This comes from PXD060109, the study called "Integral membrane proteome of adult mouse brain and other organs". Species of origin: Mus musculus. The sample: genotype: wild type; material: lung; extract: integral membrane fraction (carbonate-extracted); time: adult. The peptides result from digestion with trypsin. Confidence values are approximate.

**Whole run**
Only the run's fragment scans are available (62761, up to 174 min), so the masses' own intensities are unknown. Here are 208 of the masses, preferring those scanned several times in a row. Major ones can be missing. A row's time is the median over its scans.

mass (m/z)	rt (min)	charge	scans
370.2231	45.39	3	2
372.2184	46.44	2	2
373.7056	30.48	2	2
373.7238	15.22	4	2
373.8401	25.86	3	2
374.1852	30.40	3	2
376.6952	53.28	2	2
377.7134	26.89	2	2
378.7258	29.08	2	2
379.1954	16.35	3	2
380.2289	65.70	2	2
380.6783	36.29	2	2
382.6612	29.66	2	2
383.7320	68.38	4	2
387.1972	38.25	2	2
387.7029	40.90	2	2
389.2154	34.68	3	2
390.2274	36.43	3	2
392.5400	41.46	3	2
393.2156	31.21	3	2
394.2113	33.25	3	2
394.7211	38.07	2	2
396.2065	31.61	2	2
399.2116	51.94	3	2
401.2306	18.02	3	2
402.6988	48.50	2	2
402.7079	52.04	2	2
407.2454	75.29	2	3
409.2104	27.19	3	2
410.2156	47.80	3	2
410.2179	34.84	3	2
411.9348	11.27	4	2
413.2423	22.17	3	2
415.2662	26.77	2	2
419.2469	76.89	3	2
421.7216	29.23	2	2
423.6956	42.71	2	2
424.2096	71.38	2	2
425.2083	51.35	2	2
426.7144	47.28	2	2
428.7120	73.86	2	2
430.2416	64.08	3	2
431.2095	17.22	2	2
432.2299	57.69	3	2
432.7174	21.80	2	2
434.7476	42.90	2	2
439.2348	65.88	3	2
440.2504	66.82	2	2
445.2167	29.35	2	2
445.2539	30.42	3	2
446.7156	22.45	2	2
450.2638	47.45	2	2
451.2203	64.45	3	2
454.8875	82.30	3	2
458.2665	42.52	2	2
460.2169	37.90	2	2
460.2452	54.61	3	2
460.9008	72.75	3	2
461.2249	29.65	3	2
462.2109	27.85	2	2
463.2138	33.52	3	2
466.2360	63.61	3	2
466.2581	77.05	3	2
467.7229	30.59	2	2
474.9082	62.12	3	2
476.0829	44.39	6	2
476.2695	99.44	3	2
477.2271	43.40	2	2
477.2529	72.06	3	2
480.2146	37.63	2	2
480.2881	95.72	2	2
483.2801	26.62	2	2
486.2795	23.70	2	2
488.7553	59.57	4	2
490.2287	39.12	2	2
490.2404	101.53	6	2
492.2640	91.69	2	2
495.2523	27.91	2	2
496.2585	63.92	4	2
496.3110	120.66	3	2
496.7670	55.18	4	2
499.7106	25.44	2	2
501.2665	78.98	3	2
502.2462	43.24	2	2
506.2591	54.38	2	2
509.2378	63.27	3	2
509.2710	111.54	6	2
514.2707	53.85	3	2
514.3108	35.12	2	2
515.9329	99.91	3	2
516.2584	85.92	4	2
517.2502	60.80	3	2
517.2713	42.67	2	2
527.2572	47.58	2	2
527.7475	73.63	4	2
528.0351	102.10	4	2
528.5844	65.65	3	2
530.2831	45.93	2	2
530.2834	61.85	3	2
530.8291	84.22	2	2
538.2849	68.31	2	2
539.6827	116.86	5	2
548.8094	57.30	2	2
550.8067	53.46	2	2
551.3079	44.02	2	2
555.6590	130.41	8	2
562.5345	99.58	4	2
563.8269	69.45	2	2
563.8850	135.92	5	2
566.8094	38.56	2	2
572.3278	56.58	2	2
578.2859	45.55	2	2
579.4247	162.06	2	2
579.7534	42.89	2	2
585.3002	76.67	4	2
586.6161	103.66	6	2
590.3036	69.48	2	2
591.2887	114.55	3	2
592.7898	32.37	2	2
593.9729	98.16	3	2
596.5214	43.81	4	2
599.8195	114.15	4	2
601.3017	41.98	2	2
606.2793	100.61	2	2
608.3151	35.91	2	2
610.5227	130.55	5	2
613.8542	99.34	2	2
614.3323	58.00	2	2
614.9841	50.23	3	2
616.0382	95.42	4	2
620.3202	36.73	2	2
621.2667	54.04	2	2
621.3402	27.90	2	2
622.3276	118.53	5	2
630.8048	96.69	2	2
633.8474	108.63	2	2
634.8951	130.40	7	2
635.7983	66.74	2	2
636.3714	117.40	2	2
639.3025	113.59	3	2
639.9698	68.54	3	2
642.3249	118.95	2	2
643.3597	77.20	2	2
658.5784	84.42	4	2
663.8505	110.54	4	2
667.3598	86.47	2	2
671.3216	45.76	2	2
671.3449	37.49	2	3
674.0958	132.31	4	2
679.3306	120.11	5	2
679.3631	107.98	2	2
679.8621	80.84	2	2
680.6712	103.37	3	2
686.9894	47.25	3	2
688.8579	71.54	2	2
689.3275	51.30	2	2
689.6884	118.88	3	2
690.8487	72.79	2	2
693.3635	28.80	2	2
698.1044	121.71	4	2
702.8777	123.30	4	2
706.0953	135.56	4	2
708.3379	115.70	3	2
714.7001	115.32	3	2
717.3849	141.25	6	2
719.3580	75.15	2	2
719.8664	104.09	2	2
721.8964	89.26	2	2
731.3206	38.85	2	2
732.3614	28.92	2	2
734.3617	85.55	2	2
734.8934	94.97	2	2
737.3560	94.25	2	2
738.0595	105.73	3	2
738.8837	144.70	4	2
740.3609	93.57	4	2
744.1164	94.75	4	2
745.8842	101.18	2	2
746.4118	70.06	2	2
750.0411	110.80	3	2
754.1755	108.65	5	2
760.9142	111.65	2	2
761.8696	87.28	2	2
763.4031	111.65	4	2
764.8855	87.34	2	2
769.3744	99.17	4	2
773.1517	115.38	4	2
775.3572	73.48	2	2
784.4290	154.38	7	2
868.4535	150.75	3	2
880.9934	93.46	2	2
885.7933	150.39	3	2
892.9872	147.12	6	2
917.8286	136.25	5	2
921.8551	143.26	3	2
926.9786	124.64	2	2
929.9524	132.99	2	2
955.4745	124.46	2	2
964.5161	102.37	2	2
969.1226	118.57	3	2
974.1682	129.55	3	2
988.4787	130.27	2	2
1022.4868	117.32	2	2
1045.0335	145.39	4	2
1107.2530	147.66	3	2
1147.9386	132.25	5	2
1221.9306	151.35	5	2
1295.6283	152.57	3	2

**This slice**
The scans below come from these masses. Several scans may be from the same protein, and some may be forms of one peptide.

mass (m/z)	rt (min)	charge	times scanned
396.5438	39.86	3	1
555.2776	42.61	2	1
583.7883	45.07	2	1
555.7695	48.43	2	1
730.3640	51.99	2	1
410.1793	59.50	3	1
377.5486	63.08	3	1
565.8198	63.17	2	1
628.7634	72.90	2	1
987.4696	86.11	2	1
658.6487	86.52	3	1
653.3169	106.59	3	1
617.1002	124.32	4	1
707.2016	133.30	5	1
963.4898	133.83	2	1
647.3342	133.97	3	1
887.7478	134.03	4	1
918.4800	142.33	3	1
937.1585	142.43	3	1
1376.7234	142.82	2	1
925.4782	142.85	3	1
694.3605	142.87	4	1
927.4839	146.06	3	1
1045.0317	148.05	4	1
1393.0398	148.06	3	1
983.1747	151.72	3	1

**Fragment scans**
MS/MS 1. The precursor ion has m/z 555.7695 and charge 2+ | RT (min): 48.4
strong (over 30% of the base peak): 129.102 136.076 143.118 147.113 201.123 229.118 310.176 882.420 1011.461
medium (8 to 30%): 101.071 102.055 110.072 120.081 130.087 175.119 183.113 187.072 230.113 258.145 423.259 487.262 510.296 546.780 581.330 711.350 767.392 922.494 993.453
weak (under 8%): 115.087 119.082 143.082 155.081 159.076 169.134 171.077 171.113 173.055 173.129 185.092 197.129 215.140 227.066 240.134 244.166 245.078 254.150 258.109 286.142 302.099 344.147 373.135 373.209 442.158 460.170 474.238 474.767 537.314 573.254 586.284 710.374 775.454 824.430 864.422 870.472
Annotated peaks:
m/z 102.055: imm(E)
m/z 129.102: y1-H2O
m/z 130.087: y1-NH3
m/z 136.076: imm(Y)
m/z 147.113: y1
m/z 159.076: AS internal
m/z 173.055: DG internal
m/z 187.072: GQ[Deamidated] internal
m/z 201.123: a2
m/z 227.066: ED-H2O internal
m/z 229.118: b2
m/z 245.078: ED internal
m/z 258.109: GQ[Deamidated]A internal
m/z 302.099: EDG internal
m/z 310.176: y2
m/z 344.147: b3
m/z 373.135: DGQ[Deamidated]A internal
m/z 423.259: y3
m/z 510.296: y4
m/z 581.330: y5
m/z 710.374: y6
m/z 767.392: y7
m/z 882.420: y8
m/z 993.453: y9-H2O
m/z 1011.461: y9
Match: VEDGQ[Deamidated]ASLYK [0.99]
Protein: Flavin-containing monooxygenase 1 (Fmo1, P50285)

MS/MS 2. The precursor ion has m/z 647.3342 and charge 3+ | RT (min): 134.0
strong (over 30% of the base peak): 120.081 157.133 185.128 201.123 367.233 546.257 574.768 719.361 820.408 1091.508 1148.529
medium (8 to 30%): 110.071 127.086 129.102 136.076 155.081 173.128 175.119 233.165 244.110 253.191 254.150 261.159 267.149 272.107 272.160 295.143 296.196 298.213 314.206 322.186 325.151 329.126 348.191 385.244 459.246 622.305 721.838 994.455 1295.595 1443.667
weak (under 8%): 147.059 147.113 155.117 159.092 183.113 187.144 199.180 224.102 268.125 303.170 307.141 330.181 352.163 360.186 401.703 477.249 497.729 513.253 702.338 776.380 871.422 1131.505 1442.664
Annotated peaks:
m/z 110.071: imm(H)
m/z 120.081: imm(F)
m/z 127.086: GP-CO internal
m/z 136.076: imm(Y)
m/z 155.081: GP internal
m/z 157.133: a2
m/z 173.128: LS-CO internal
m/z 175.119: y1
m/z 183.113: LS-H2O internal
m/z 185.128: b2
m/z 201.123: LS internal
m/z 233.165: IF-CO internal
m/z 244.110: PC[Propionamide]-CO internal
m/z 254.150: ALS-H2O internal
m/z 261.159: IF internal
m/z 267.149: FF-CO internal
m/z 272.107: PC[Propionamide] internal
m/z 272.160: ALS internal
m/z 295.143: FF internal
m/z 296.196: LSI-H2O internal
m/z 298.213: b3
m/z 314.206: LSI internal
m/z 322.186: y2
m/z 329.126: GPC[Propionamide] internal
m/z 330.181: SIF-H2O internal
m/z 348.191: SIF internal
m/z 352.163: FFG internal
m/z 360.186: y5++
m/z 367.233: b4-H2O
m/z 385.244: b4
m/z 401.703: y6-H2O++
m/z 459.246: y3
m/z 497.729: y7++
m/z 546.257: y8++
m/z 574.768: y9++
m/z 622.305: y4
m/z 702.338: y5-NH3
m/z 719.361: y5
m/z 721.838: y11++
m/z 820.408: y6
m/z 994.455: y7
m/z 1091.508: y8
m/z 1131.505: y9-NH3
m/z 1148.529: y9
m/z 1295.595: y10
m/z 1442.664: y11
m/z 1443.667: y11 isotope
Match: LALSIFFGPC[Propionamide]TPYHFR [0.90]
Protein: Flavin-containing monooxygenase 1 (Fmo1, P50285)

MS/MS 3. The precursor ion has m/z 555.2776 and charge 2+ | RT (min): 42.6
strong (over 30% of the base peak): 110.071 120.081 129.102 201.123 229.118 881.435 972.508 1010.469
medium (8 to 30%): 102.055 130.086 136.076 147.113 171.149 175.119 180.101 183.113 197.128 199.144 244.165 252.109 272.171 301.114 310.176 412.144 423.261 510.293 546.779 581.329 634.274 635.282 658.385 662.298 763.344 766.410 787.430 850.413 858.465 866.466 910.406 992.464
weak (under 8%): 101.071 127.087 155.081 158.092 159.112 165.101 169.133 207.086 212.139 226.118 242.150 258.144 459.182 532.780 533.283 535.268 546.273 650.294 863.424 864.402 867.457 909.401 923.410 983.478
Compared with scan 1, this peptide measures about 0.98 Da lighter. Recurring here: that scan's b2, y1, y2, y3, y4 and y5. Shifted by that mass: that scan's y7 to 766.410, y8 to 881.435, y9 to 1010.469.
Annotated peaks:
m/z 101.071: imm(Q)
m/z 102.055: imm(E)
m/z 129.102: y1-H2O
m/z 130.086: y1-NH3
m/z 136.076: imm(Y)
m/z 147.113: y1
m/z 201.123: a2
m/z 229.118: b2
m/z 301.114: DGQ internal
m/z 310.176: y2
m/z 423.261: y3
m/z 510.293: y4
m/z 546.273: p-H2O++
m/z 546.779: p-H2O++ isotope
m/z 581.329: y5
m/z 766.410: y7
m/z 863.424: y8-H2O
m/z 864.402: y8-NH3
m/z 881.435: y8
m/z 992.464: y9-H2O
m/z 1010.469: y9
Match: VEDGQASLYK [0.99]
Protein: Flavin-containing monooxygenase 1 (Fmo1, P50285)

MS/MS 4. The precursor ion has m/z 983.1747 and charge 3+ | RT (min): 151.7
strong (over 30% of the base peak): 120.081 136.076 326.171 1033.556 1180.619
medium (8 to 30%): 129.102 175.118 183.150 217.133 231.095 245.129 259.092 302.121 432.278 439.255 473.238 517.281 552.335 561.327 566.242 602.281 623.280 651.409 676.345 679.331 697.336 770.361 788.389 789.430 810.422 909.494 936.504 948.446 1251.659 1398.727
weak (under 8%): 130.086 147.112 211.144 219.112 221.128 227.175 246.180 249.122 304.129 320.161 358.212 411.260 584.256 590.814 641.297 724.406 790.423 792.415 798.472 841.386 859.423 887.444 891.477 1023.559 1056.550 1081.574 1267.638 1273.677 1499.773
Annotated peaks:
m/z 120.081: imm(F)
m/z 129.102: y1-H2O
m/z 130.086: y1-NH3
m/z 136.076: imm(Y)
m/z 147.112: y1
m/z 183.150: PI-CO internal
m/z 211.144: PI internal
m/z 217.133: FP-CO internal
m/z 219.112: FA internal
m/z 221.128: TF-CO internal
m/z 227.175: II internal
m/z 231.095: a2
m/z 245.129: FP internal
m/z 246.180: y2
m/z 249.122: TF internal
m/z 259.092: b2
m/z 320.161: FAT internal
m/z 326.171: PID internal
m/z 358.212: PFL internal
m/z 432.278: y4
m/z 439.255: PIDI internal
m/z 473.238: PFLD internal
m/z 517.281: y9++
m/z 552.335: PIDII internal
m/z 561.327: y5
m/z 566.242: b5-H2O
m/z 584.256: b5
m/z 590.814: y10++
m/z 602.281: PFLDE internal
m/z 651.409: PIDIIV internal
m/z 676.345: y6
m/z 679.331: b6-H2O
m/z 697.336: b6
m/z 789.430: y7
m/z 792.415: b7-H2O
m/z 810.422: b7
m/z 891.477: b8-H2O
m/z 909.494: b8
m/z 936.504: y8
m/z 1033.556: y9
m/z 1056.550: b9
m/z 1180.619: y10
m/z 1251.659: y11
m/z 1267.638: b12-H2O
m/z 1398.727: y12
m/z 1499.773: y13
Match: EEPIDIIVFATGYTFAFPFLDESVVK [0.99]
Protein: Flavin-containing monooxygenase 1 (Fmo1, P50285)

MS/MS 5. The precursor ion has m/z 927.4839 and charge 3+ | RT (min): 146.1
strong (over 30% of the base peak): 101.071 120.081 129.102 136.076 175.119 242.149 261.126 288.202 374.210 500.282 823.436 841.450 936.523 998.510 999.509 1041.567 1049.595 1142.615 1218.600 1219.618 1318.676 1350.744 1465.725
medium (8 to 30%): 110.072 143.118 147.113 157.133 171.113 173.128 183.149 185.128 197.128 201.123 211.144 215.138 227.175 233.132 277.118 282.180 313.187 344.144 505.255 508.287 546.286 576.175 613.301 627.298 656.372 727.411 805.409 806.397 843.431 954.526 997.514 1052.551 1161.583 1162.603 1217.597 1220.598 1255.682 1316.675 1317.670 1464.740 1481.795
Annotated peaks:
m/z 101.071: imm(Q)
m/z 136.076: imm(Y)
m/z 157.133: a2
m/z 175.119: y1
m/z 185.128: b2
m/z 288.202: y2
m/z 313.187: b3
m/z 344.144: IDD internal
m/z 500.282: y4
m/z 656.372: y5
m/z 727.411: y6
m/z 805.409: b7
m/z 823.436: y7-H2O
m/z 841.450: y7
m/z 936.523: y8-H2O
m/z 954.526: y8
m/z 1041.567: y9
m/z 1142.615: y10
Match: ALQTDYITYIDDLLTSINAK[Formyl]PDLR [0.90]
Protein: Flavin-containing monooxygenase 1 (Fmo1, P50285)

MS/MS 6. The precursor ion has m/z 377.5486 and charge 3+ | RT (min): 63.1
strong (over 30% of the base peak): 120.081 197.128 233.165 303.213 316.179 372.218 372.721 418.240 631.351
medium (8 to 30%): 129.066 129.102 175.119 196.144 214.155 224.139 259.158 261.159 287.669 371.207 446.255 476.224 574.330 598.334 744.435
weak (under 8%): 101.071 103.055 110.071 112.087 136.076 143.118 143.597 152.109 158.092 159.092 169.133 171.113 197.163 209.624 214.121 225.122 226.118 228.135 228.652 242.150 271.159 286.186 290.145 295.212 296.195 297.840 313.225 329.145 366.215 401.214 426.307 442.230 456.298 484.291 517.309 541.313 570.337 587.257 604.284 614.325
Annotated peaks: -
Match: unassigned
Part of the spectrum fits: QIFLGGVDKR/3 at m/z 378.22, with y1 175.119, b2 242.150, y2 303.213, y3 418.240, y4 517.309, y5 574.330, y6 631.351, y7 744.435

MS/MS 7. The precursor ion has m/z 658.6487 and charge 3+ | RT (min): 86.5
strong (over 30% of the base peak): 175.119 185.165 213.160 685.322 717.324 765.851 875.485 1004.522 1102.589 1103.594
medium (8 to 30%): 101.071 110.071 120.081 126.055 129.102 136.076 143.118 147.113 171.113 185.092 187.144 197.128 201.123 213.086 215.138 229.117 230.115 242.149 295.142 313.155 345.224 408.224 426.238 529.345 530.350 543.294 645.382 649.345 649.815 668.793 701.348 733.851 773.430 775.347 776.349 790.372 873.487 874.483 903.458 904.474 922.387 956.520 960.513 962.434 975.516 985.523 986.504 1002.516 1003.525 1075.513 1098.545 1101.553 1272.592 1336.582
Annotated peaks:
m/z 101.071: a2
m/z 175.119: y1
m/z 230.115: b3
m/z 313.155: b4-H2O
m/z 426.238: b5-H2O
m/z 668.793: y11++
m/z 685.322: y12-CH4SO++
m/z 717.324: y12++
m/z 733.851: y13-CH4SO++
m/z 765.851: y13++
m/z 775.347: y6
m/z 776.349: y6 isotope
m/z 922.387: y7
m/z 1272.592: y11-CH4SO
m/z 1336.582: y11
Match: GATTLPPPSVMM[Oxidation]EEVNER [0.85]
Protein: Flavin-containing monooxygenase 1 (Fmo1, P50285)

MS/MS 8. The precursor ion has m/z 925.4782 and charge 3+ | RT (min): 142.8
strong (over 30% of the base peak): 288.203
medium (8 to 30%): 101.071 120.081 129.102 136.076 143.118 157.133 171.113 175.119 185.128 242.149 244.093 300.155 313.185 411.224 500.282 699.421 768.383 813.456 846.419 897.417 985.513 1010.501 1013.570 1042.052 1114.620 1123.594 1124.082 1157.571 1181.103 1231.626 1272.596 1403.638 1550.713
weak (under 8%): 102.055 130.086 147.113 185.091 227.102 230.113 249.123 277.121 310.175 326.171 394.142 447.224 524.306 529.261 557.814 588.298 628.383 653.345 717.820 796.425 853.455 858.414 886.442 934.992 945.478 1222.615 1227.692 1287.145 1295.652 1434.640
Compared with scan 5, the neutral mass is about 6.02 Da lighter. Shared peaks include that scan's b2, b3, y1, y2 and y4.
Annotated peaks:
m/z 101.071: imm(Q)
m/z 136.076: imm(Y)
m/z 157.133: a2
m/z 175.119: y1
m/z 185.128: b2
m/z 230.113: QT internal
m/z 242.149: LQ internal
m/z 288.203: y2
m/z 313.185: b3
m/z 326.171: PDL internal
m/z 500.282: y4
m/z 529.261: b5
m/z 557.814: y10++
m/z 628.383: y5
m/z 699.421: y6
m/z 796.425: y7-NH3
m/z 813.456: y7
m/z 853.455: y15++
m/z 934.992: y16++
m/z 985.513: y17++
m/z 1013.570: y9
m/z 1042.052: y18++
m/z 1114.620: y10
m/z 1123.594: y19++
m/z 1181.103: y20++
m/z 1222.615: y21-H2O++
m/z 1227.692: y11
m/z 1231.626: y21++
m/z 1287.145: y22-NH3++
m/z 1295.652: y22++
m/z 1434.640: b12
Match: ALQTDYITYIDDLLTSINAKPDLR plus a sodium ion in place of a proton (+21.982 Da), site not determined [0.90]
Protein: Flavin-containing monooxygenase 1 (Fmo1, P50285)

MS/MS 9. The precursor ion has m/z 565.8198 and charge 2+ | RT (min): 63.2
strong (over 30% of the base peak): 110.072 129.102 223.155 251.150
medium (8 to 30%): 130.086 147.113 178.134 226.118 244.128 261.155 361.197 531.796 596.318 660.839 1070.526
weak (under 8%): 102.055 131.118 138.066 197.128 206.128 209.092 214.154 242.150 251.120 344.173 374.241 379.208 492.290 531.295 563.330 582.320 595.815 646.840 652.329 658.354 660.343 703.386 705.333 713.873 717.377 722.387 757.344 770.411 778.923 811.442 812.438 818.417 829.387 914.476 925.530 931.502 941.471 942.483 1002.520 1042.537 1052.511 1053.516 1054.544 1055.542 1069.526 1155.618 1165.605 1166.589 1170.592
Annotated peaks:
m/z 705.333: y5
m/z 818.417: y6
m/z 914.476: y7-NH3
m/z 931.502: y7
m/z 1002.520: y8
Match: KAILTQWDR [0.75]; or KAILTQDWR [0.10]
Protein: Flavin-containing monooxygenase 1 (Fmo1, P50285), if the peptide is right

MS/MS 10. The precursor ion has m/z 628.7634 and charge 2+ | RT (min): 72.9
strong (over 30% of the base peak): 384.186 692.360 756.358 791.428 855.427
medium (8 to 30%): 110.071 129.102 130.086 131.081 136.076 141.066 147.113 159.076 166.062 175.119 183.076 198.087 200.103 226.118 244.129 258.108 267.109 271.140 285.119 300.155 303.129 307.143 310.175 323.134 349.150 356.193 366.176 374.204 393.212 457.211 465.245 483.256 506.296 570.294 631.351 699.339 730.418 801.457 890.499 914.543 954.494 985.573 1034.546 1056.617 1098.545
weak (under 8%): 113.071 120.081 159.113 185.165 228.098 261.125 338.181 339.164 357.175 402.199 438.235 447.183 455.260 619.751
Annotated peaks:
m/z 110.071: imm(H)
m/z 120.081: imm(F)
m/z 129.102: y1-H2O
m/z 130.086: y1-NH3
m/z 136.076: imm(Y)
m/z 147.113: y1
m/z 166.062: b1
m/z 307.143: y2
m/z 619.751: p-H2O++
Match: [Formyl]-HSGFGLC[Carbamidomethyl]YC[Carbamidomethyl]K [0.35]
Protein: Flavin-containing monooxygenase 1 (Fmo1, P50285), if the peptide is right

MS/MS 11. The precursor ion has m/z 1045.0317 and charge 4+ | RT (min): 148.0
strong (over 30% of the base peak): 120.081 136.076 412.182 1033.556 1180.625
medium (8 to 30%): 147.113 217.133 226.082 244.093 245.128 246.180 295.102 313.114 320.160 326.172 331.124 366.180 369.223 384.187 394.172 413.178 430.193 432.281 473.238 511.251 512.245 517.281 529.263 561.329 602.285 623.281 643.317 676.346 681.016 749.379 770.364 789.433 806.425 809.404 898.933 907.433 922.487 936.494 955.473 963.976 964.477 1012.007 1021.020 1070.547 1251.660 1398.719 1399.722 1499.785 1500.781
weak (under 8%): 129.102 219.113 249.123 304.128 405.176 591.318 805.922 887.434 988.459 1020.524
Relative to scan 4, this peptide measures about 1229.60 Da heavier. Shared peaks include that scan's y7, y8, y9, y9++, y10, y11, y12 and y13.
Annotated peaks:
m/z 120.081: imm(F)
m/z 129.102: y1-H2O
m/z 136.076: imm(Y)
m/z 147.113: y1
m/z 217.133: FP-CO internal
m/z 219.113: FA internal
m/z 226.082: b2-H2O
m/z 244.093: b2
m/z 245.128: FP internal
m/z 246.180: y2
m/z 249.123: TF internal
m/z 313.114: b3-H2O
m/z 320.160: FAT internal
m/z 326.172: PID internal
m/z 331.124: b3
m/z 366.180: FAF internal
m/z 412.182: b4-H2O
m/z 430.193: b4
m/z 432.281: y4
m/z 473.238: PFLD internal
m/z 511.251: b5-H2O
m/z 517.281: y9++
m/z 529.263: b5
m/z 561.329: y5
m/z 602.285: PFLDE internal
m/z 676.346: y6
m/z 789.433: y7
m/z 907.433: b16++
m/z 936.494: y8
m/z 963.976: b17++
m/z 964.477: b17++ isotope
m/z 1012.007: b18-NH3++
m/z 1020.524: b18++
m/z 1021.020: b18++ isotope
m/z 1033.556: y9
m/z 1180.625: y10
m/z 1251.660: y11
m/z 1398.719: y12
m/z 1399.722: y12 isotope
m/z 1499.785: y13
m/z 1500.781: y13 isotope
Match: ENSVVFNNTPKEEPIDIIVFATGYTFAFPFLDESVVK [0.99]
Protein: Flavin-containing monooxygenase 1 (Fmo1, P50285)

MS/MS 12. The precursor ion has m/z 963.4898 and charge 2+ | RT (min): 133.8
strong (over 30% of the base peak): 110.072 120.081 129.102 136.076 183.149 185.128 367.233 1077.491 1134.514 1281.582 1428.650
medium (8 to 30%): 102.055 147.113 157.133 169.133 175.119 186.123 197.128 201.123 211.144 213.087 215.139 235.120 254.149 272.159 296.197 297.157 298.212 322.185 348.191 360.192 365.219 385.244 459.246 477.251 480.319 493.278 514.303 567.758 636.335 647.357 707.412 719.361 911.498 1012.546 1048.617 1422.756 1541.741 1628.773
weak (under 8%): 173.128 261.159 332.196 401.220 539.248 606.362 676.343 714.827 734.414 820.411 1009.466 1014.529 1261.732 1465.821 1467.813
Compared with scan 2, this peptide measures about 14.02 Da lighter. Shared peaks include scan 2's b2, b3, b4, y1, y2, y3, y5 and y6. Shifted by that mass, divided by the ion's charge: that scan's y8 to 1077.491, y8++ to 539.248, y9 to 1134.514, y9++ to 567.758, y10 to 1281.582.
Annotated peaks:
m/z 110.072: imm(H)
m/z 120.081: imm(F)
m/z 136.076: imm(Y)
m/z 157.133: a2
m/z 173.128: LS-CO internal
m/z 175.119: y1
m/z 185.128: b2
m/z 201.123: LS internal
m/z 254.149: ALS-H2O internal
m/z 261.159: IF internal
m/z 272.159: ALS internal
m/z 298.212: b3
m/z 322.185: y2
m/z 348.191: SIF internal
m/z 367.233: b4-H2O
m/z 385.244: b4
m/z 459.246: y3
m/z 480.319: b5-H2O
m/z 539.248: y8++
m/z 567.758: y9++
m/z 714.827: y11++
m/z 719.361: y5
m/z 820.411: y6
m/z 1077.491: y8
m/z 1134.514: y9
m/z 1281.582: y10
m/z 1428.650: y11
m/z 1541.741: y12
m/z 1628.773: y13
Match: LALSIFFGPC[Carbamidomethyl]TPYHFR [0.99]
Protein: Flavin-containing monooxygenase 1 (Fmo1, P50285)

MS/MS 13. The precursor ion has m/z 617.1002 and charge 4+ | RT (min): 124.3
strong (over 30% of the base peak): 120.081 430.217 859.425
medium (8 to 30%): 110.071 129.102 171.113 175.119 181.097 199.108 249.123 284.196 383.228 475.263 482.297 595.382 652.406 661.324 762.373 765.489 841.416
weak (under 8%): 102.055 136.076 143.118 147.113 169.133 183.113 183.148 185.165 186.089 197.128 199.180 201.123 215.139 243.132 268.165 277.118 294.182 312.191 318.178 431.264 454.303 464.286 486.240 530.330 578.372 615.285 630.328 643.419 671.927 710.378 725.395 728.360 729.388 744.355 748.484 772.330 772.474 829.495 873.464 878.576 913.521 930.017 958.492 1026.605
Annotated peaks:
m/z 102.055: imm(E)
m/z 169.133: VP-CO internal
m/z 171.113: a2
m/z 175.119: y1
m/z 181.097: b2-H2O
m/z 197.128: VP internal
m/z 199.108: b2
m/z 215.139: TL internal
m/z 268.165: PLG internal
m/z 284.196: a3
m/z 294.182: b3-H2O
m/z 312.191: b3
m/z 383.228: b4
m/z 430.217: y8++
m/z 454.303: a5
m/z 464.286: b5-H2O
m/z 475.263: y4
m/z 482.297: b5
m/z 595.382: b6
m/z 652.406: b7
m/z 661.324: y6
m/z 671.927: b14-H2O++
m/z 744.355: y7-H2O
m/z 762.373: y7
m/z 765.489: b8
m/z 841.416: y8-H2O
m/z 859.425: y8
m/z 878.576: b9
m/z 958.492: y9
Match: PTLAVIGLIKPLGSM[Oxidation]VPTGETQAR [0.75]; or PTLAVIGLIKP[Oxidation]LGSMVPTGETQAR [0.20]
Protein: Flavin-containing monooxygenase 1 (Fmo1, P50285)

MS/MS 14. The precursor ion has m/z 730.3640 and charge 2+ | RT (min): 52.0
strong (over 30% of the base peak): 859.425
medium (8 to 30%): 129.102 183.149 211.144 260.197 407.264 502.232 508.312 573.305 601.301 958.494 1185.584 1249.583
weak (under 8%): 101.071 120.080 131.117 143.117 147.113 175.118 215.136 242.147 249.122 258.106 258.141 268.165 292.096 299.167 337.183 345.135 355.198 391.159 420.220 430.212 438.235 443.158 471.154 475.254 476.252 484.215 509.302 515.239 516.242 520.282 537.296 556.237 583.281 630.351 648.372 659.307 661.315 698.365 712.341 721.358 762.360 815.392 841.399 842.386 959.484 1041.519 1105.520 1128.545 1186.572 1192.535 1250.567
Annotated peaks:
m/z 101.071: imm(Q)
m/z 175.118: y1
m/z 183.149: a2
m/z 211.144: b2
m/z 268.165: b3
m/z 292.096: GSM[Oxidation] internal
m/z 337.183: b4-H2O
m/z 355.198: b4
m/z 430.212: y8++
m/z 438.235: b5-CH4SO
m/z 502.232: b5
m/z 573.305: a6
m/z 601.301: b6
m/z 698.365: p-CH4SO++
m/z 721.358: p-H2O++
m/z 859.425: y8
m/z 958.494: y9
m/z 1105.520: y10
m/z 1185.584: y12-CH4SO
m/z 1249.583: y12
Match: PLGSM[Oxidation]VPTGETQAR [0.99]
Protein: Flavin-containing monooxygenase 1 (Fmo1, P50285)

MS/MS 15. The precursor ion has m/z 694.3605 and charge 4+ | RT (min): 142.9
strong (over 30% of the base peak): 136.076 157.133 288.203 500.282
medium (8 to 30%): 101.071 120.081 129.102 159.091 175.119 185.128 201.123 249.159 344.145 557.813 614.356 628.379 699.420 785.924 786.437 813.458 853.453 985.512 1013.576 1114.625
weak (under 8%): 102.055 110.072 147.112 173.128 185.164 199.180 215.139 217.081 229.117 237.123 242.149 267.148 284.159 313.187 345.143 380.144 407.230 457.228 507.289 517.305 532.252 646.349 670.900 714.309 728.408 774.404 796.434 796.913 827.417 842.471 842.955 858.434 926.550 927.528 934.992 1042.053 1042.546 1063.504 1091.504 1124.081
The same neutral mass as scan 8, at another charge and at about the same time. The peaks in common include scan 8's y7, y9, y10, y10++, y15++, y16++, y17++ and y18++.
Annotated peaks:
m/z 101.071: imm(Q)
m/z 136.076: imm(Y)
m/z 157.133: a2
m/z 173.128: SI-CO internal
m/z 175.119: y1
m/z 185.128: b2
m/z 201.123: SI internal
m/z 215.139: IT internal
m/z 217.081: TD internal
m/z 229.117: DL internal
m/z 242.149: LQ internal
m/z 288.203: y2
m/z 313.187: b3
m/z 345.143: QTD internal
m/z 380.144: TDY internal
m/z 407.230: y7++
m/z 500.282: y4
m/z 507.289: y9++
m/z 557.813: y10++
m/z 614.356: y11++
m/z 628.379: y5
m/z 670.900: y12++
m/z 699.420: y6
m/z 728.408: y13++
m/z 796.434: y7-NH3
m/z 796.913: y14++
m/z 813.458: y7
m/z 853.453: y15++
m/z 926.550: y8
m/z 934.992: y16++
m/z 985.512: y17++
m/z 1013.576: y9
m/z 1042.053: y18++
m/z 1042.546: y18++ isotope
m/z 1114.625: y10
Match: ALQTDYITYIDDLLTSINAKPDLR, carrying a sodium ion in place of a proton (+21.982 Da) at an undetermined site [0.90]
Protein: Flavin-containing monooxygenase 1 (Fmo1, P50285)

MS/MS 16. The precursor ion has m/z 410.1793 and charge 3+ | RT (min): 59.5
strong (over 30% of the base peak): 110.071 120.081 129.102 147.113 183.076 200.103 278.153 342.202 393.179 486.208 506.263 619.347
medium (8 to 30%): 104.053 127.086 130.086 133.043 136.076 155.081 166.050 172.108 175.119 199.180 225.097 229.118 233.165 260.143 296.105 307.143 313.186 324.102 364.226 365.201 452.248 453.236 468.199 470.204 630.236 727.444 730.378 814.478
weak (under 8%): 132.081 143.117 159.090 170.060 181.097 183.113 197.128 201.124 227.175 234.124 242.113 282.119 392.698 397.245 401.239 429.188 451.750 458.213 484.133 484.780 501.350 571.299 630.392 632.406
Annotated peaks:
m/z 110.071: imm(H)
m/z 120.081: imm(F)
m/z 129.102: y1-H2O
m/z 130.086: y1-NH3
m/z 133.043: imm(C(cam))
m/z 136.076: imm(Y)
m/z 147.113: y1
m/z 225.097: b2
m/z 282.119: b3
m/z 307.143: y2
m/z 429.188: b4
m/z 458.213: a5
m/z 468.199: b5-H2O
m/z 470.204: y3
m/z 484.133: C[Carbamidomethyl]YC[Carbamidomethyl] internal
m/z 486.208: b5
m/z 630.236: y4
Match: HSGFGLC[Carbamidomethyl]YC[Carbamidomethyl]K [0.99]
Protein: Flavin-containing monooxygenase 1 (Fmo1, P50285)

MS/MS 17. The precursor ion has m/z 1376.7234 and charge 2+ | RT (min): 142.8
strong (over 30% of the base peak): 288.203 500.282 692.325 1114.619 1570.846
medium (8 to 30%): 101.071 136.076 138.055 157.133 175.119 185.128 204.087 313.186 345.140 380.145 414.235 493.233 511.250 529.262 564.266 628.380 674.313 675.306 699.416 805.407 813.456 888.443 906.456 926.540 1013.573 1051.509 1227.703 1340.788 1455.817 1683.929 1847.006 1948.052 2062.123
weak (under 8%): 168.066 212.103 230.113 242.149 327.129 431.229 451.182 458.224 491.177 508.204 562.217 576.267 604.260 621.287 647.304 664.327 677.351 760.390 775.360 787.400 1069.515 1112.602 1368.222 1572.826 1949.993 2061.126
Against scan 8, this peptide measures about 21.98 Da lighter. Recurring here: that scan's y2, y4, y5, y6, y7, y9, y10 and y11. Shifted by that mass, divided by the ion's charge: that scan's y19++ to 1112.602.
Annotated peaks:
m/z 101.071: imm(Q)
m/z 136.076: imm(Y)
m/z 157.133: a2
m/z 175.119: y1
m/z 185.128: b2
m/z 212.103: QT-H2O internal
m/z 230.113: QT internal
m/z 242.149: LQ internal
m/z 288.203: y2
m/z 313.186: b3
m/z 327.129: QTD-H2O internal
m/z 345.140: QTD internal
m/z 380.145: TDY internal
m/z 414.235: b4
m/z 458.224: LQTD internal
m/z 493.233: TDYI internal
m/z 500.282: y4
m/z 508.204: QTDY internal
m/z 511.250: b5-H2O
m/z 529.262: b5
m/z 628.380: y5
m/z 664.327: a6
m/z 674.313: b6-H2O
m/z 692.325: b6
m/z 699.416: y6
m/z 787.400: b7-H2O
m/z 805.407: b7
m/z 813.456: y7
m/z 888.443: b8-H2O
m/z 906.456: b8
m/z 926.540: y8
m/z 1013.573: y9
m/z 1051.509: b9-H2O
m/z 1069.515: b9
m/z 1112.602: y19++
m/z 1114.619: y10
m/z 1227.703: y11
m/z 1340.788: y12
m/z 1368.222: p-NH3++
m/z 1455.817: y13
m/z 1570.846: y14
m/z 1683.929: y15
m/z 1847.006: y16
m/z 1948.052: y17
m/z 2061.126: y18
m/z 2062.123: y18 isotope
Match: ALQTDYITYIDDLLTSINAKPDLR [0.99]
Protein: Flavin-containing monooxygenase 1 (Fmo1, P50285)

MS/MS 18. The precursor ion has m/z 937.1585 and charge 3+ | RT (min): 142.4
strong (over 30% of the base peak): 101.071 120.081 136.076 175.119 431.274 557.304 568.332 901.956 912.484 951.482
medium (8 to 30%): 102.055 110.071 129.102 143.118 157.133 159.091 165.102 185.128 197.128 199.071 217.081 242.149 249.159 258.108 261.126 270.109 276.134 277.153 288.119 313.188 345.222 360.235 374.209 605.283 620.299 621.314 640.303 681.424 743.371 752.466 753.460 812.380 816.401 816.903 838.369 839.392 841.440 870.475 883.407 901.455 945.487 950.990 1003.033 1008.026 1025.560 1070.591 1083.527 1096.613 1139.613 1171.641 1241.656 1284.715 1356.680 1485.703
Annotated peaks: -
Match: no confident match

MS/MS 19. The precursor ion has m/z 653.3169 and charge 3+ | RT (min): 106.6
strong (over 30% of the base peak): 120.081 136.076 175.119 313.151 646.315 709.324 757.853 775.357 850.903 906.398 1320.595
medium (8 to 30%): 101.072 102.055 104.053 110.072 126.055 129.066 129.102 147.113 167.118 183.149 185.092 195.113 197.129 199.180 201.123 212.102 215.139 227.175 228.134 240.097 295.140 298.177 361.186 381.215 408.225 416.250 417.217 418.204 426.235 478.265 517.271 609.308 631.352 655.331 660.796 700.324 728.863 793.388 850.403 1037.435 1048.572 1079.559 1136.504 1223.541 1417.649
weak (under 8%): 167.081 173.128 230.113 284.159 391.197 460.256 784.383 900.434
Against scan 7, this peptide measures about 16.00 Da lighter. Recurring here: that scan's b3, y1 and y6. Moved by the same mass, divided by the ion's charge: scan 7's y7 to 906.398, y11 to 1320.595, y11++ to 660.796, y12++ to 709.324, y13++ to 757.853.
Annotated peaks:
m/z 101.072: a2
m/z 102.055: imm(E)
m/z 104.053: imm(M)
m/z 129.066: b2
m/z 167.081: PS-H2O internal
m/z 167.118: PP-CO internal
m/z 175.119: y1
m/z 185.092: PS internal
m/z 195.113: PP internal
m/z 197.129: TL-H2O internal
m/z 212.102: b3-H2O
m/z 215.139: TL internal
m/z 230.113: b3
m/z 284.159: PSV internal
m/z 313.151: b4-H2O
m/z 381.215: PPSV internal
m/z 418.204: y3
m/z 426.235: b5-H2O
m/z 478.265: PPPSV internal
m/z 517.271: y4
m/z 609.308: PPPSVM internal
m/z 646.315: y5
m/z 660.796: y11++
m/z 700.324: y12-H2O++
m/z 709.324: y12++
m/z 757.853: y13++
m/z 775.357: y6
m/z 906.398: y7
m/z 1037.435: y8
m/z 1136.504: y9
m/z 1223.541: y10
m/z 1320.595: y11
m/z 1417.649: y12
Match: GATTLPPPSVMMEEVNER [0.99]
Protein: Flavin-containing monooxygenase 1 (Fmo1, P50285)

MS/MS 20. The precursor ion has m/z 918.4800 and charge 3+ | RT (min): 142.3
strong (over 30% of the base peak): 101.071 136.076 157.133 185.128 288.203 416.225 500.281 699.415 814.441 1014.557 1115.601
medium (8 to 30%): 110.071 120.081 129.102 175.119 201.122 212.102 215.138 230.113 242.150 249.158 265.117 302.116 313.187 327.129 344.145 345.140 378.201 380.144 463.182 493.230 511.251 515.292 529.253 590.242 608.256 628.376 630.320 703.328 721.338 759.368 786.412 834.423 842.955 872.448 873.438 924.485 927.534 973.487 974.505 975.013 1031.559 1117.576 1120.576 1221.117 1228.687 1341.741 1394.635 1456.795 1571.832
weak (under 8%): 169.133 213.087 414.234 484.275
Compared with scan 17, this peptide measures about 0.99 Da heavier. The peaks in common include scan 17's b3, b4, b5, y1, y2, y4, y5 and y6. Shifted by that mass: that scan's y7 to 814.441, y8 to 927.534, y9 to 1014.557, y10 to 1115.601, y11 to 1228.687.
Annotated peaks:
m/z 101.071: imm(Q)
m/z 136.076: imm(Y)
m/z 157.133: a2
m/z 175.119: y1
m/z 185.128: b2
m/z 201.122: SI internal
m/z 212.102: QT-H2O internal
m/z 213.087: PD internal
m/z 215.138: IT internal
m/z 230.113: QT internal
m/z 242.150: LQ internal
m/z 265.117: TY internal
m/z 288.203: y2
m/z 313.187: b3
m/z 327.129: QTD-H2O internal
m/z 344.145: IDD internal
m/z 345.140: QTD internal
m/z 378.201: YIT internal
m/z 380.144: TDY internal
m/z 414.234: b4
m/z 493.230: TDYI internal
m/z 500.281: y4
m/z 511.251: b5-H2O
m/z 529.253: b5
m/z 628.376: y5
m/z 699.415: y6
m/z 786.412: y14++
m/z 814.441: y7
m/z 842.955: y15++
m/z 924.485: y16++
m/z 927.534: y8
m/z 975.013: y17++
m/z 1014.557: y9
m/z 1031.559: y18++
m/z 1115.601: y10
m/z 1221.117: y21++
m/z 1228.687: y11
m/z 1394.635: b12-H2O
m/z 1456.795: y13
m/z 1571.832: y14
Match: ALQTDYITYIDDLLTSIN[Deamidated]AKPDLR [0.99]
Protein: Flavin-containing monooxygenase 1 (Fmo1, P50285)

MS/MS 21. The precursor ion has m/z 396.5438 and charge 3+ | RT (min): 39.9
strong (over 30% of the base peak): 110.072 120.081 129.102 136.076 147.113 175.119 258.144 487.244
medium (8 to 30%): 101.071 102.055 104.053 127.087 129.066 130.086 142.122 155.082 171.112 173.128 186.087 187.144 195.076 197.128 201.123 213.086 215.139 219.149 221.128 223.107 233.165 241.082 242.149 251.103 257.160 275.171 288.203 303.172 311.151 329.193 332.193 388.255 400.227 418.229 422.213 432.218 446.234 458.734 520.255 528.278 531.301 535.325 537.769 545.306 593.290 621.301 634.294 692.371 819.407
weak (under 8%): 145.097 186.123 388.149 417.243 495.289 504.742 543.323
Annotated peaks:
m/z 102.055: imm(E)
m/z 175.119: y1
m/z 187.144: a2
m/z 197.128: b2-H2O
m/z 215.139: b2
m/z 303.172: y3
m/z 432.218: y4
m/z 458.734: y8++
m/z 487.244: y9++
m/z 537.769: y10++
m/z 634.294: y5
m/z 819.407: y7
Match: LTGPGKW[Oxidation]EGAR [0.90]
Protein: Flavin-containing monooxygenase 1 (Fmo1, P50285)

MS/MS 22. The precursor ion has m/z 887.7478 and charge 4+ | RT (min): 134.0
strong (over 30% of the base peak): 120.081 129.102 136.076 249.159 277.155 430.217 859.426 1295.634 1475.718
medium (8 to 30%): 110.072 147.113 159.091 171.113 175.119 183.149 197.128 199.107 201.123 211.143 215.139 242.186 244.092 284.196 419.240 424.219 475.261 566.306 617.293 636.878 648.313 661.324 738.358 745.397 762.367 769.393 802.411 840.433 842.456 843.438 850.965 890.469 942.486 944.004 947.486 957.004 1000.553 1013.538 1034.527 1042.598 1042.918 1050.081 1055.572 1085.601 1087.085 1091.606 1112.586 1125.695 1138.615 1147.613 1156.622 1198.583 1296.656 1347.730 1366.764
Annotated peaks:
m/z 110.072: imm(H)
m/z 120.081: imm(F)
m/z 136.076: imm(Y)
m/z 171.113: AV internal
m/z 175.119: y1
m/z 183.149: LP-CO internal
m/z 197.128: VP internal
m/z 199.107: PT internal
m/z 211.143: LP internal
m/z 215.139: TL internal
m/z 242.186: IK internal
m/z 249.159: a2
m/z 277.155: b2
m/z 284.196: LAV internal
m/z 419.240: PAHL internal
m/z 424.219: b3
m/z 430.217: y8++
m/z 475.261: y4
m/z 617.293: PLGSM[Dioxidation]V internal
m/z 661.324: y6
m/z 738.358: y14++
m/z 762.367: y7
m/z 802.411: y15++
m/z 842.456: b7
m/z 859.426: y8
m/z 944.004: y18++
m/z 1000.553: y19++
m/z 1050.081: y20++
m/z 1085.601: y21++
m/z 1475.718: y14
Match: YIFPAHLPKPTLAVIGLIKPLGSM[Dioxidation]VPTGETQAR [0.35]
Protein: Flavin-containing monooxygenase 1 (Fmo1, P50285), if the peptide is right

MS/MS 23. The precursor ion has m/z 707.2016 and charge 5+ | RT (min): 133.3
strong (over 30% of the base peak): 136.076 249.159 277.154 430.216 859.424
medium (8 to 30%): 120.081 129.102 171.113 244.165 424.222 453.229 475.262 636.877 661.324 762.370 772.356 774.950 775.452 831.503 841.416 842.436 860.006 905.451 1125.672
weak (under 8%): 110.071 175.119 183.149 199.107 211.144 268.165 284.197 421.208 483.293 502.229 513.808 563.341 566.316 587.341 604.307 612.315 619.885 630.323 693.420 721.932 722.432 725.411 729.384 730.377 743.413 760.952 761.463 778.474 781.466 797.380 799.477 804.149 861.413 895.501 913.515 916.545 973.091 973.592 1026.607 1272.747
Relative to scan 14, the neutral mass is about 2072.26 Da heavier. The peaks in common include that scan's y1, y8 and y8++.
Annotated peaks:
m/z 110.071: imm(H)
m/z 120.081: imm(F)
m/z 136.076: imm(Y)
m/z 171.113: AV internal
m/z 175.119: y1
m/z 183.149: LP-CO internal
m/z 199.107: PT internal
m/z 211.144: LP internal
m/z 249.159: a2
m/z 268.165: PLG internal
m/z 277.154: b2
m/z 284.197: LAV internal
m/z 421.208: y8-H2O++
m/z 424.222: b3
m/z 430.216: y8++
m/z 475.262: y4
m/z 502.229: PLGSM[Oxidation] internal
m/z 604.307: y5
m/z 661.324: y6
m/z 725.411: b13++
m/z 762.370: y7
m/z 774.950: b14++
m/z 775.452: b14++ isotope
m/z 831.503: b15++
m/z 841.416: y8-H2O
m/z 842.436: y16-NH3++
m/z 859.424: y8
m/z 860.006: b16++
m/z 916.545: b17++
m/z 973.091: b18++
m/z 973.592: b18++ isotope
Match: YIFPAHLPKPTLAVIGLIKPLGSM[Oxidation]VPTGETQAR [0.99]
Protein: Flavin-containing monooxygenase 1 (Fmo1, P50285)

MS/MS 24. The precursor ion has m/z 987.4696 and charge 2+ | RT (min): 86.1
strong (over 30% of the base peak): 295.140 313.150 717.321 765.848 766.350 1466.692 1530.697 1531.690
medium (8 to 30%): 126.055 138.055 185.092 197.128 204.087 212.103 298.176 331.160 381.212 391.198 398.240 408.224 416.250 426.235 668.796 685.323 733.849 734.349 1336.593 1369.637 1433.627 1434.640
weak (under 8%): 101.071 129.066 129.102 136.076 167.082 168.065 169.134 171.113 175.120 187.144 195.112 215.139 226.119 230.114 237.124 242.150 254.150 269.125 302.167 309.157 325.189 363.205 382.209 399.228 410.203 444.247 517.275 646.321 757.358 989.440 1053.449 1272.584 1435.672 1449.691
Same neutral mass as scan 7, in a different charge state and at about the same time. A modification may sit on another residue here, which would move the fragments between the two sites. Recurring here: that scan's b3, y1, y11, y11++, y12++ and y13++.
Annotated peaks:
m/z 101.071: a2
m/z 129.066: b2
m/z 175.120: y1
m/z 212.103: b3-H2O
m/z 230.114: b3
m/z 313.150: b4-H2O
m/z 331.160: b4
m/z 381.212: PPSV internal
m/z 416.250: a5
m/z 426.235: b5-H2O
m/z 444.247: b5
m/z 517.275: y4
m/z 646.321: y5
m/z 668.796: y11++
m/z 685.323: y12-CH4SO++
m/z 717.321: y12++
m/z 733.849: y13-CH4SO++
m/z 734.349: y13-CH4SO++ isotope
m/z 757.358: y6-H2O
m/z 765.848: y13++
m/z 766.350: y13++ isotope
m/z 989.440: y8-CH4SO
m/z 1053.449: y8
m/z 1272.584: y11-CH4SO
m/z 1336.593: y11
m/z 1369.637: y12-CH4SO
m/z 1433.627: y12
m/z 1434.640: y12 isotope
m/z 1466.692: y13-CH4SO
m/z 1530.697: y13
m/z 1531.690: y13 isotope
Match: GATTLPPPSVM[Oxidation]MEEVNER [0.60]; or GATTLPPPSVMM[Oxidation]EEVNER [0.40]
Protein: Flavin-containing monooxygenase 1 (Fmo1, P50285)

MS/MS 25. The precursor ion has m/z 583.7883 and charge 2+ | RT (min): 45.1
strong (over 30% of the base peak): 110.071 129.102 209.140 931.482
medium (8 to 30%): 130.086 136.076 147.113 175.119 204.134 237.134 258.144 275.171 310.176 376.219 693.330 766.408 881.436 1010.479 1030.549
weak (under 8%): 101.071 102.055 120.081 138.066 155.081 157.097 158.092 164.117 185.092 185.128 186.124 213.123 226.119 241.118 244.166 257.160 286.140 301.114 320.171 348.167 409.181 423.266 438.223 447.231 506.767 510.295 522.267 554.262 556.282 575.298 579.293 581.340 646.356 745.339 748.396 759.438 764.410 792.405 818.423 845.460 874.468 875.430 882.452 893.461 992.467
Against scan 3, the neutral mass is about 57.02 Da heavier. Recurring here: scan 3's y1, y2, y4, y7, y8 and y9. Shifted by that mass: scan 3's b2 to 286.140.
Annotated peaks:
m/z 101.071: imm(Q)
m/z 102.055: imm(E)
m/z 129.102: a1
m/z 130.086: y1-NH3
m/z 136.076: imm(Y)
m/z 147.113: y1
m/z 157.097: b1
m/z 258.144: a2
m/z 286.140: b2
m/z 301.114: DGQ internal
m/z 310.176: y2
m/z 510.295: y4
m/z 748.396: y7-H2O
m/z 766.408: y7
m/z 881.436: y8
m/z 992.467: y9-H2O
m/z 1010.479: y9
Match: [Carbamidomethyl]-VEDGQASLYK [0.90]
Protein: Flavin-containing monooxygenase 1 (Fmo1, P50285)

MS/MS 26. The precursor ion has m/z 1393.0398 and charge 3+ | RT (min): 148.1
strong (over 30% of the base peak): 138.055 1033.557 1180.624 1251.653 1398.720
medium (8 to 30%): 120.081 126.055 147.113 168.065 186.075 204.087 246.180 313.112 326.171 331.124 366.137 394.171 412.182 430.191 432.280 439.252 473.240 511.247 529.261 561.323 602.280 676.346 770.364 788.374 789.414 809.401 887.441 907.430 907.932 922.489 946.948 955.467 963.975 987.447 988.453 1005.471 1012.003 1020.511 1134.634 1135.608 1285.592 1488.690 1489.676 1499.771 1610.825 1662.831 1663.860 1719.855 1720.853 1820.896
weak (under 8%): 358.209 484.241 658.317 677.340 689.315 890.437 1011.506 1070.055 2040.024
Same neutral mass as scan 11, at another charge and at about the same time. The peaks in common include that scan's y4, y5, y6, y9, y10, y11, y12 and y13.
Annotated peaks:
m/z 120.081: imm(F)
m/z 147.113: y1
m/z 246.180: y2
m/z 313.112: b3-H2O
m/z 326.171: PID internal
m/z 331.124: b3
m/z 358.209: PFL internal
m/z 412.182: b4-H2O
m/z 430.191: b4
m/z 432.280: y4
m/z 439.252: PIDI internal
m/z 473.240: PFLD internal
m/z 484.241: PKEE internal
m/z 511.247: b5-H2O
m/z 529.261: b5
m/z 561.323: y5
m/z 602.280: PFLDE internal
m/z 658.317: b6-H2O
m/z 676.346: y6
m/z 689.315: PFLDES internal
m/z 907.430: b16++
m/z 907.932: b16++ isotope
m/z 955.467: b17-NH3++
m/z 963.975: b17++
m/z 987.447: b9-H2O
m/z 1005.471: b9
m/z 1011.506: b18-H2O++
m/z 1012.003: b18-NH3++
m/z 1020.511: b18++
m/z 1033.557: y9
m/z 1070.055: b19++
m/z 1180.624: y10
m/z 1251.653: y11
m/z 1398.720: y12
m/z 1488.690: b13
m/z 1499.771: y13
m/z 1662.831: y14
m/z 1719.855: y15
m/z 1720.853: y15 isotope
m/z 1820.896: y16
m/z 2040.024: b18
Match: ENSVVFNNTPKEEPIDIIVFATGYTFAFPFLDESVVK [0.99]
Protein: Flavin-containing monooxygenase 1 (Fmo1, P50285)

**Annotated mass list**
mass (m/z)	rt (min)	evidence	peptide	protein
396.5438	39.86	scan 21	LTGPGKW[Oxidation]EGAR	Fmo1
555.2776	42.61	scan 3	VEDGQASLYK	Fmo1
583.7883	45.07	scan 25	[Carbamidomethyl]-VEDGQASLYK	Fmo1
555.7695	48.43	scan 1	VEDGQ[Deamidated]ASLYK	Fmo1
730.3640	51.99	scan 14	PLGSM[Oxidation]VPTGETQAR	Fmo1
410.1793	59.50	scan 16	HSGFGLC[Carbamidomethyl]YC[Carbamidomethyl]K	Fmo1
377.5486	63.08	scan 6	unknown	-
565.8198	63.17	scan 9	KAILTQWDR (uncertain)	Fmo1, if the peptide is right
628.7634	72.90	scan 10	[Formyl]-HSGFGLC[Carbamidomethyl]YC[Carbamidomethyl]K (only a guess)	Fmo1, if the peptide is right
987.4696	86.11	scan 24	GATTLPPPSVM[Oxidation]MEEVNER (site uncertain)	Fmo1
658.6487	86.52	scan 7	GATTLPPPSVMM[Oxidation]EEVNER	Fmo1
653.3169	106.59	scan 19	GATTLPPPSVMMEEVNER	Fmo1
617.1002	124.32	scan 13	PTLAVIGLIKPLGSM[Oxidation]VPTGETQAR (site uncertain)	Fmo1
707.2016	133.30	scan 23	YIFPAHLPKPTLAVIGLIKPLGSM[Oxidation]VPTGETQAR	Fmo1
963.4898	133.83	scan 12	LALSIFFGPC[Carbamidomethyl]TPYHFR	Fmo1
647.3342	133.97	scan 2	LALSIFFGPC[Propionamide]TPYHFR	Fmo1
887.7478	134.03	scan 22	YIFPAHLPKPTLAVIGLIKPLGSM[Dioxidation]VPTGETQAR (only a guess)	Fmo1, if the peptide is right
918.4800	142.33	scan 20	ALQTDYITYIDDLLTSIN[Deamidated]AKPDLR	Fmo1
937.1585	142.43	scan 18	unknown	-
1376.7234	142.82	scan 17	ALQTDYITYIDDLLTSINAKPDLR	Fmo1
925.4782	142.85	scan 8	ALQTDYITYIDDLLTSINAKPDLR, carrying a sodium ion in place of a proton (+21.982 Da) at an undetermined site	Fmo1
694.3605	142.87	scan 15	ALQTDYITYIDDLLTSINAKPDLR + a sodium ion in place of a proton (+21.982 Da) (site open)	Fmo1
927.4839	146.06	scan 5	ALQTDYITYIDDLLTSINAK[Formyl]PDLR	Fmo1
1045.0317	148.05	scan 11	ENSVVFNNTPKEEPIDIIVFATGYTFAFPFLDESVVK	Fmo1
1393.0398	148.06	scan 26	ENSVVFNNTPKEEPIDIIVFATGYTFAFPFLDESVVK	Fmo1
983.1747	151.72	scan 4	EEPIDIIVFATGYTFAFPFLDESVVK	Fmo1

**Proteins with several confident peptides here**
- Scans 1, 2, 3, 4, 5, 7, 8, 11, 12, 13, 14, 15, 16, 17, 19, 20, 21, 23, 24, 25 and 26: 11 peptides of Flavin-containing monooxygenase 1 (Fmo1, P50285). These scans cover residues 308-387, 395-412, 417-450 and 459-485 of its 532 residues. Scans 9, 10 and 22 may belong here too.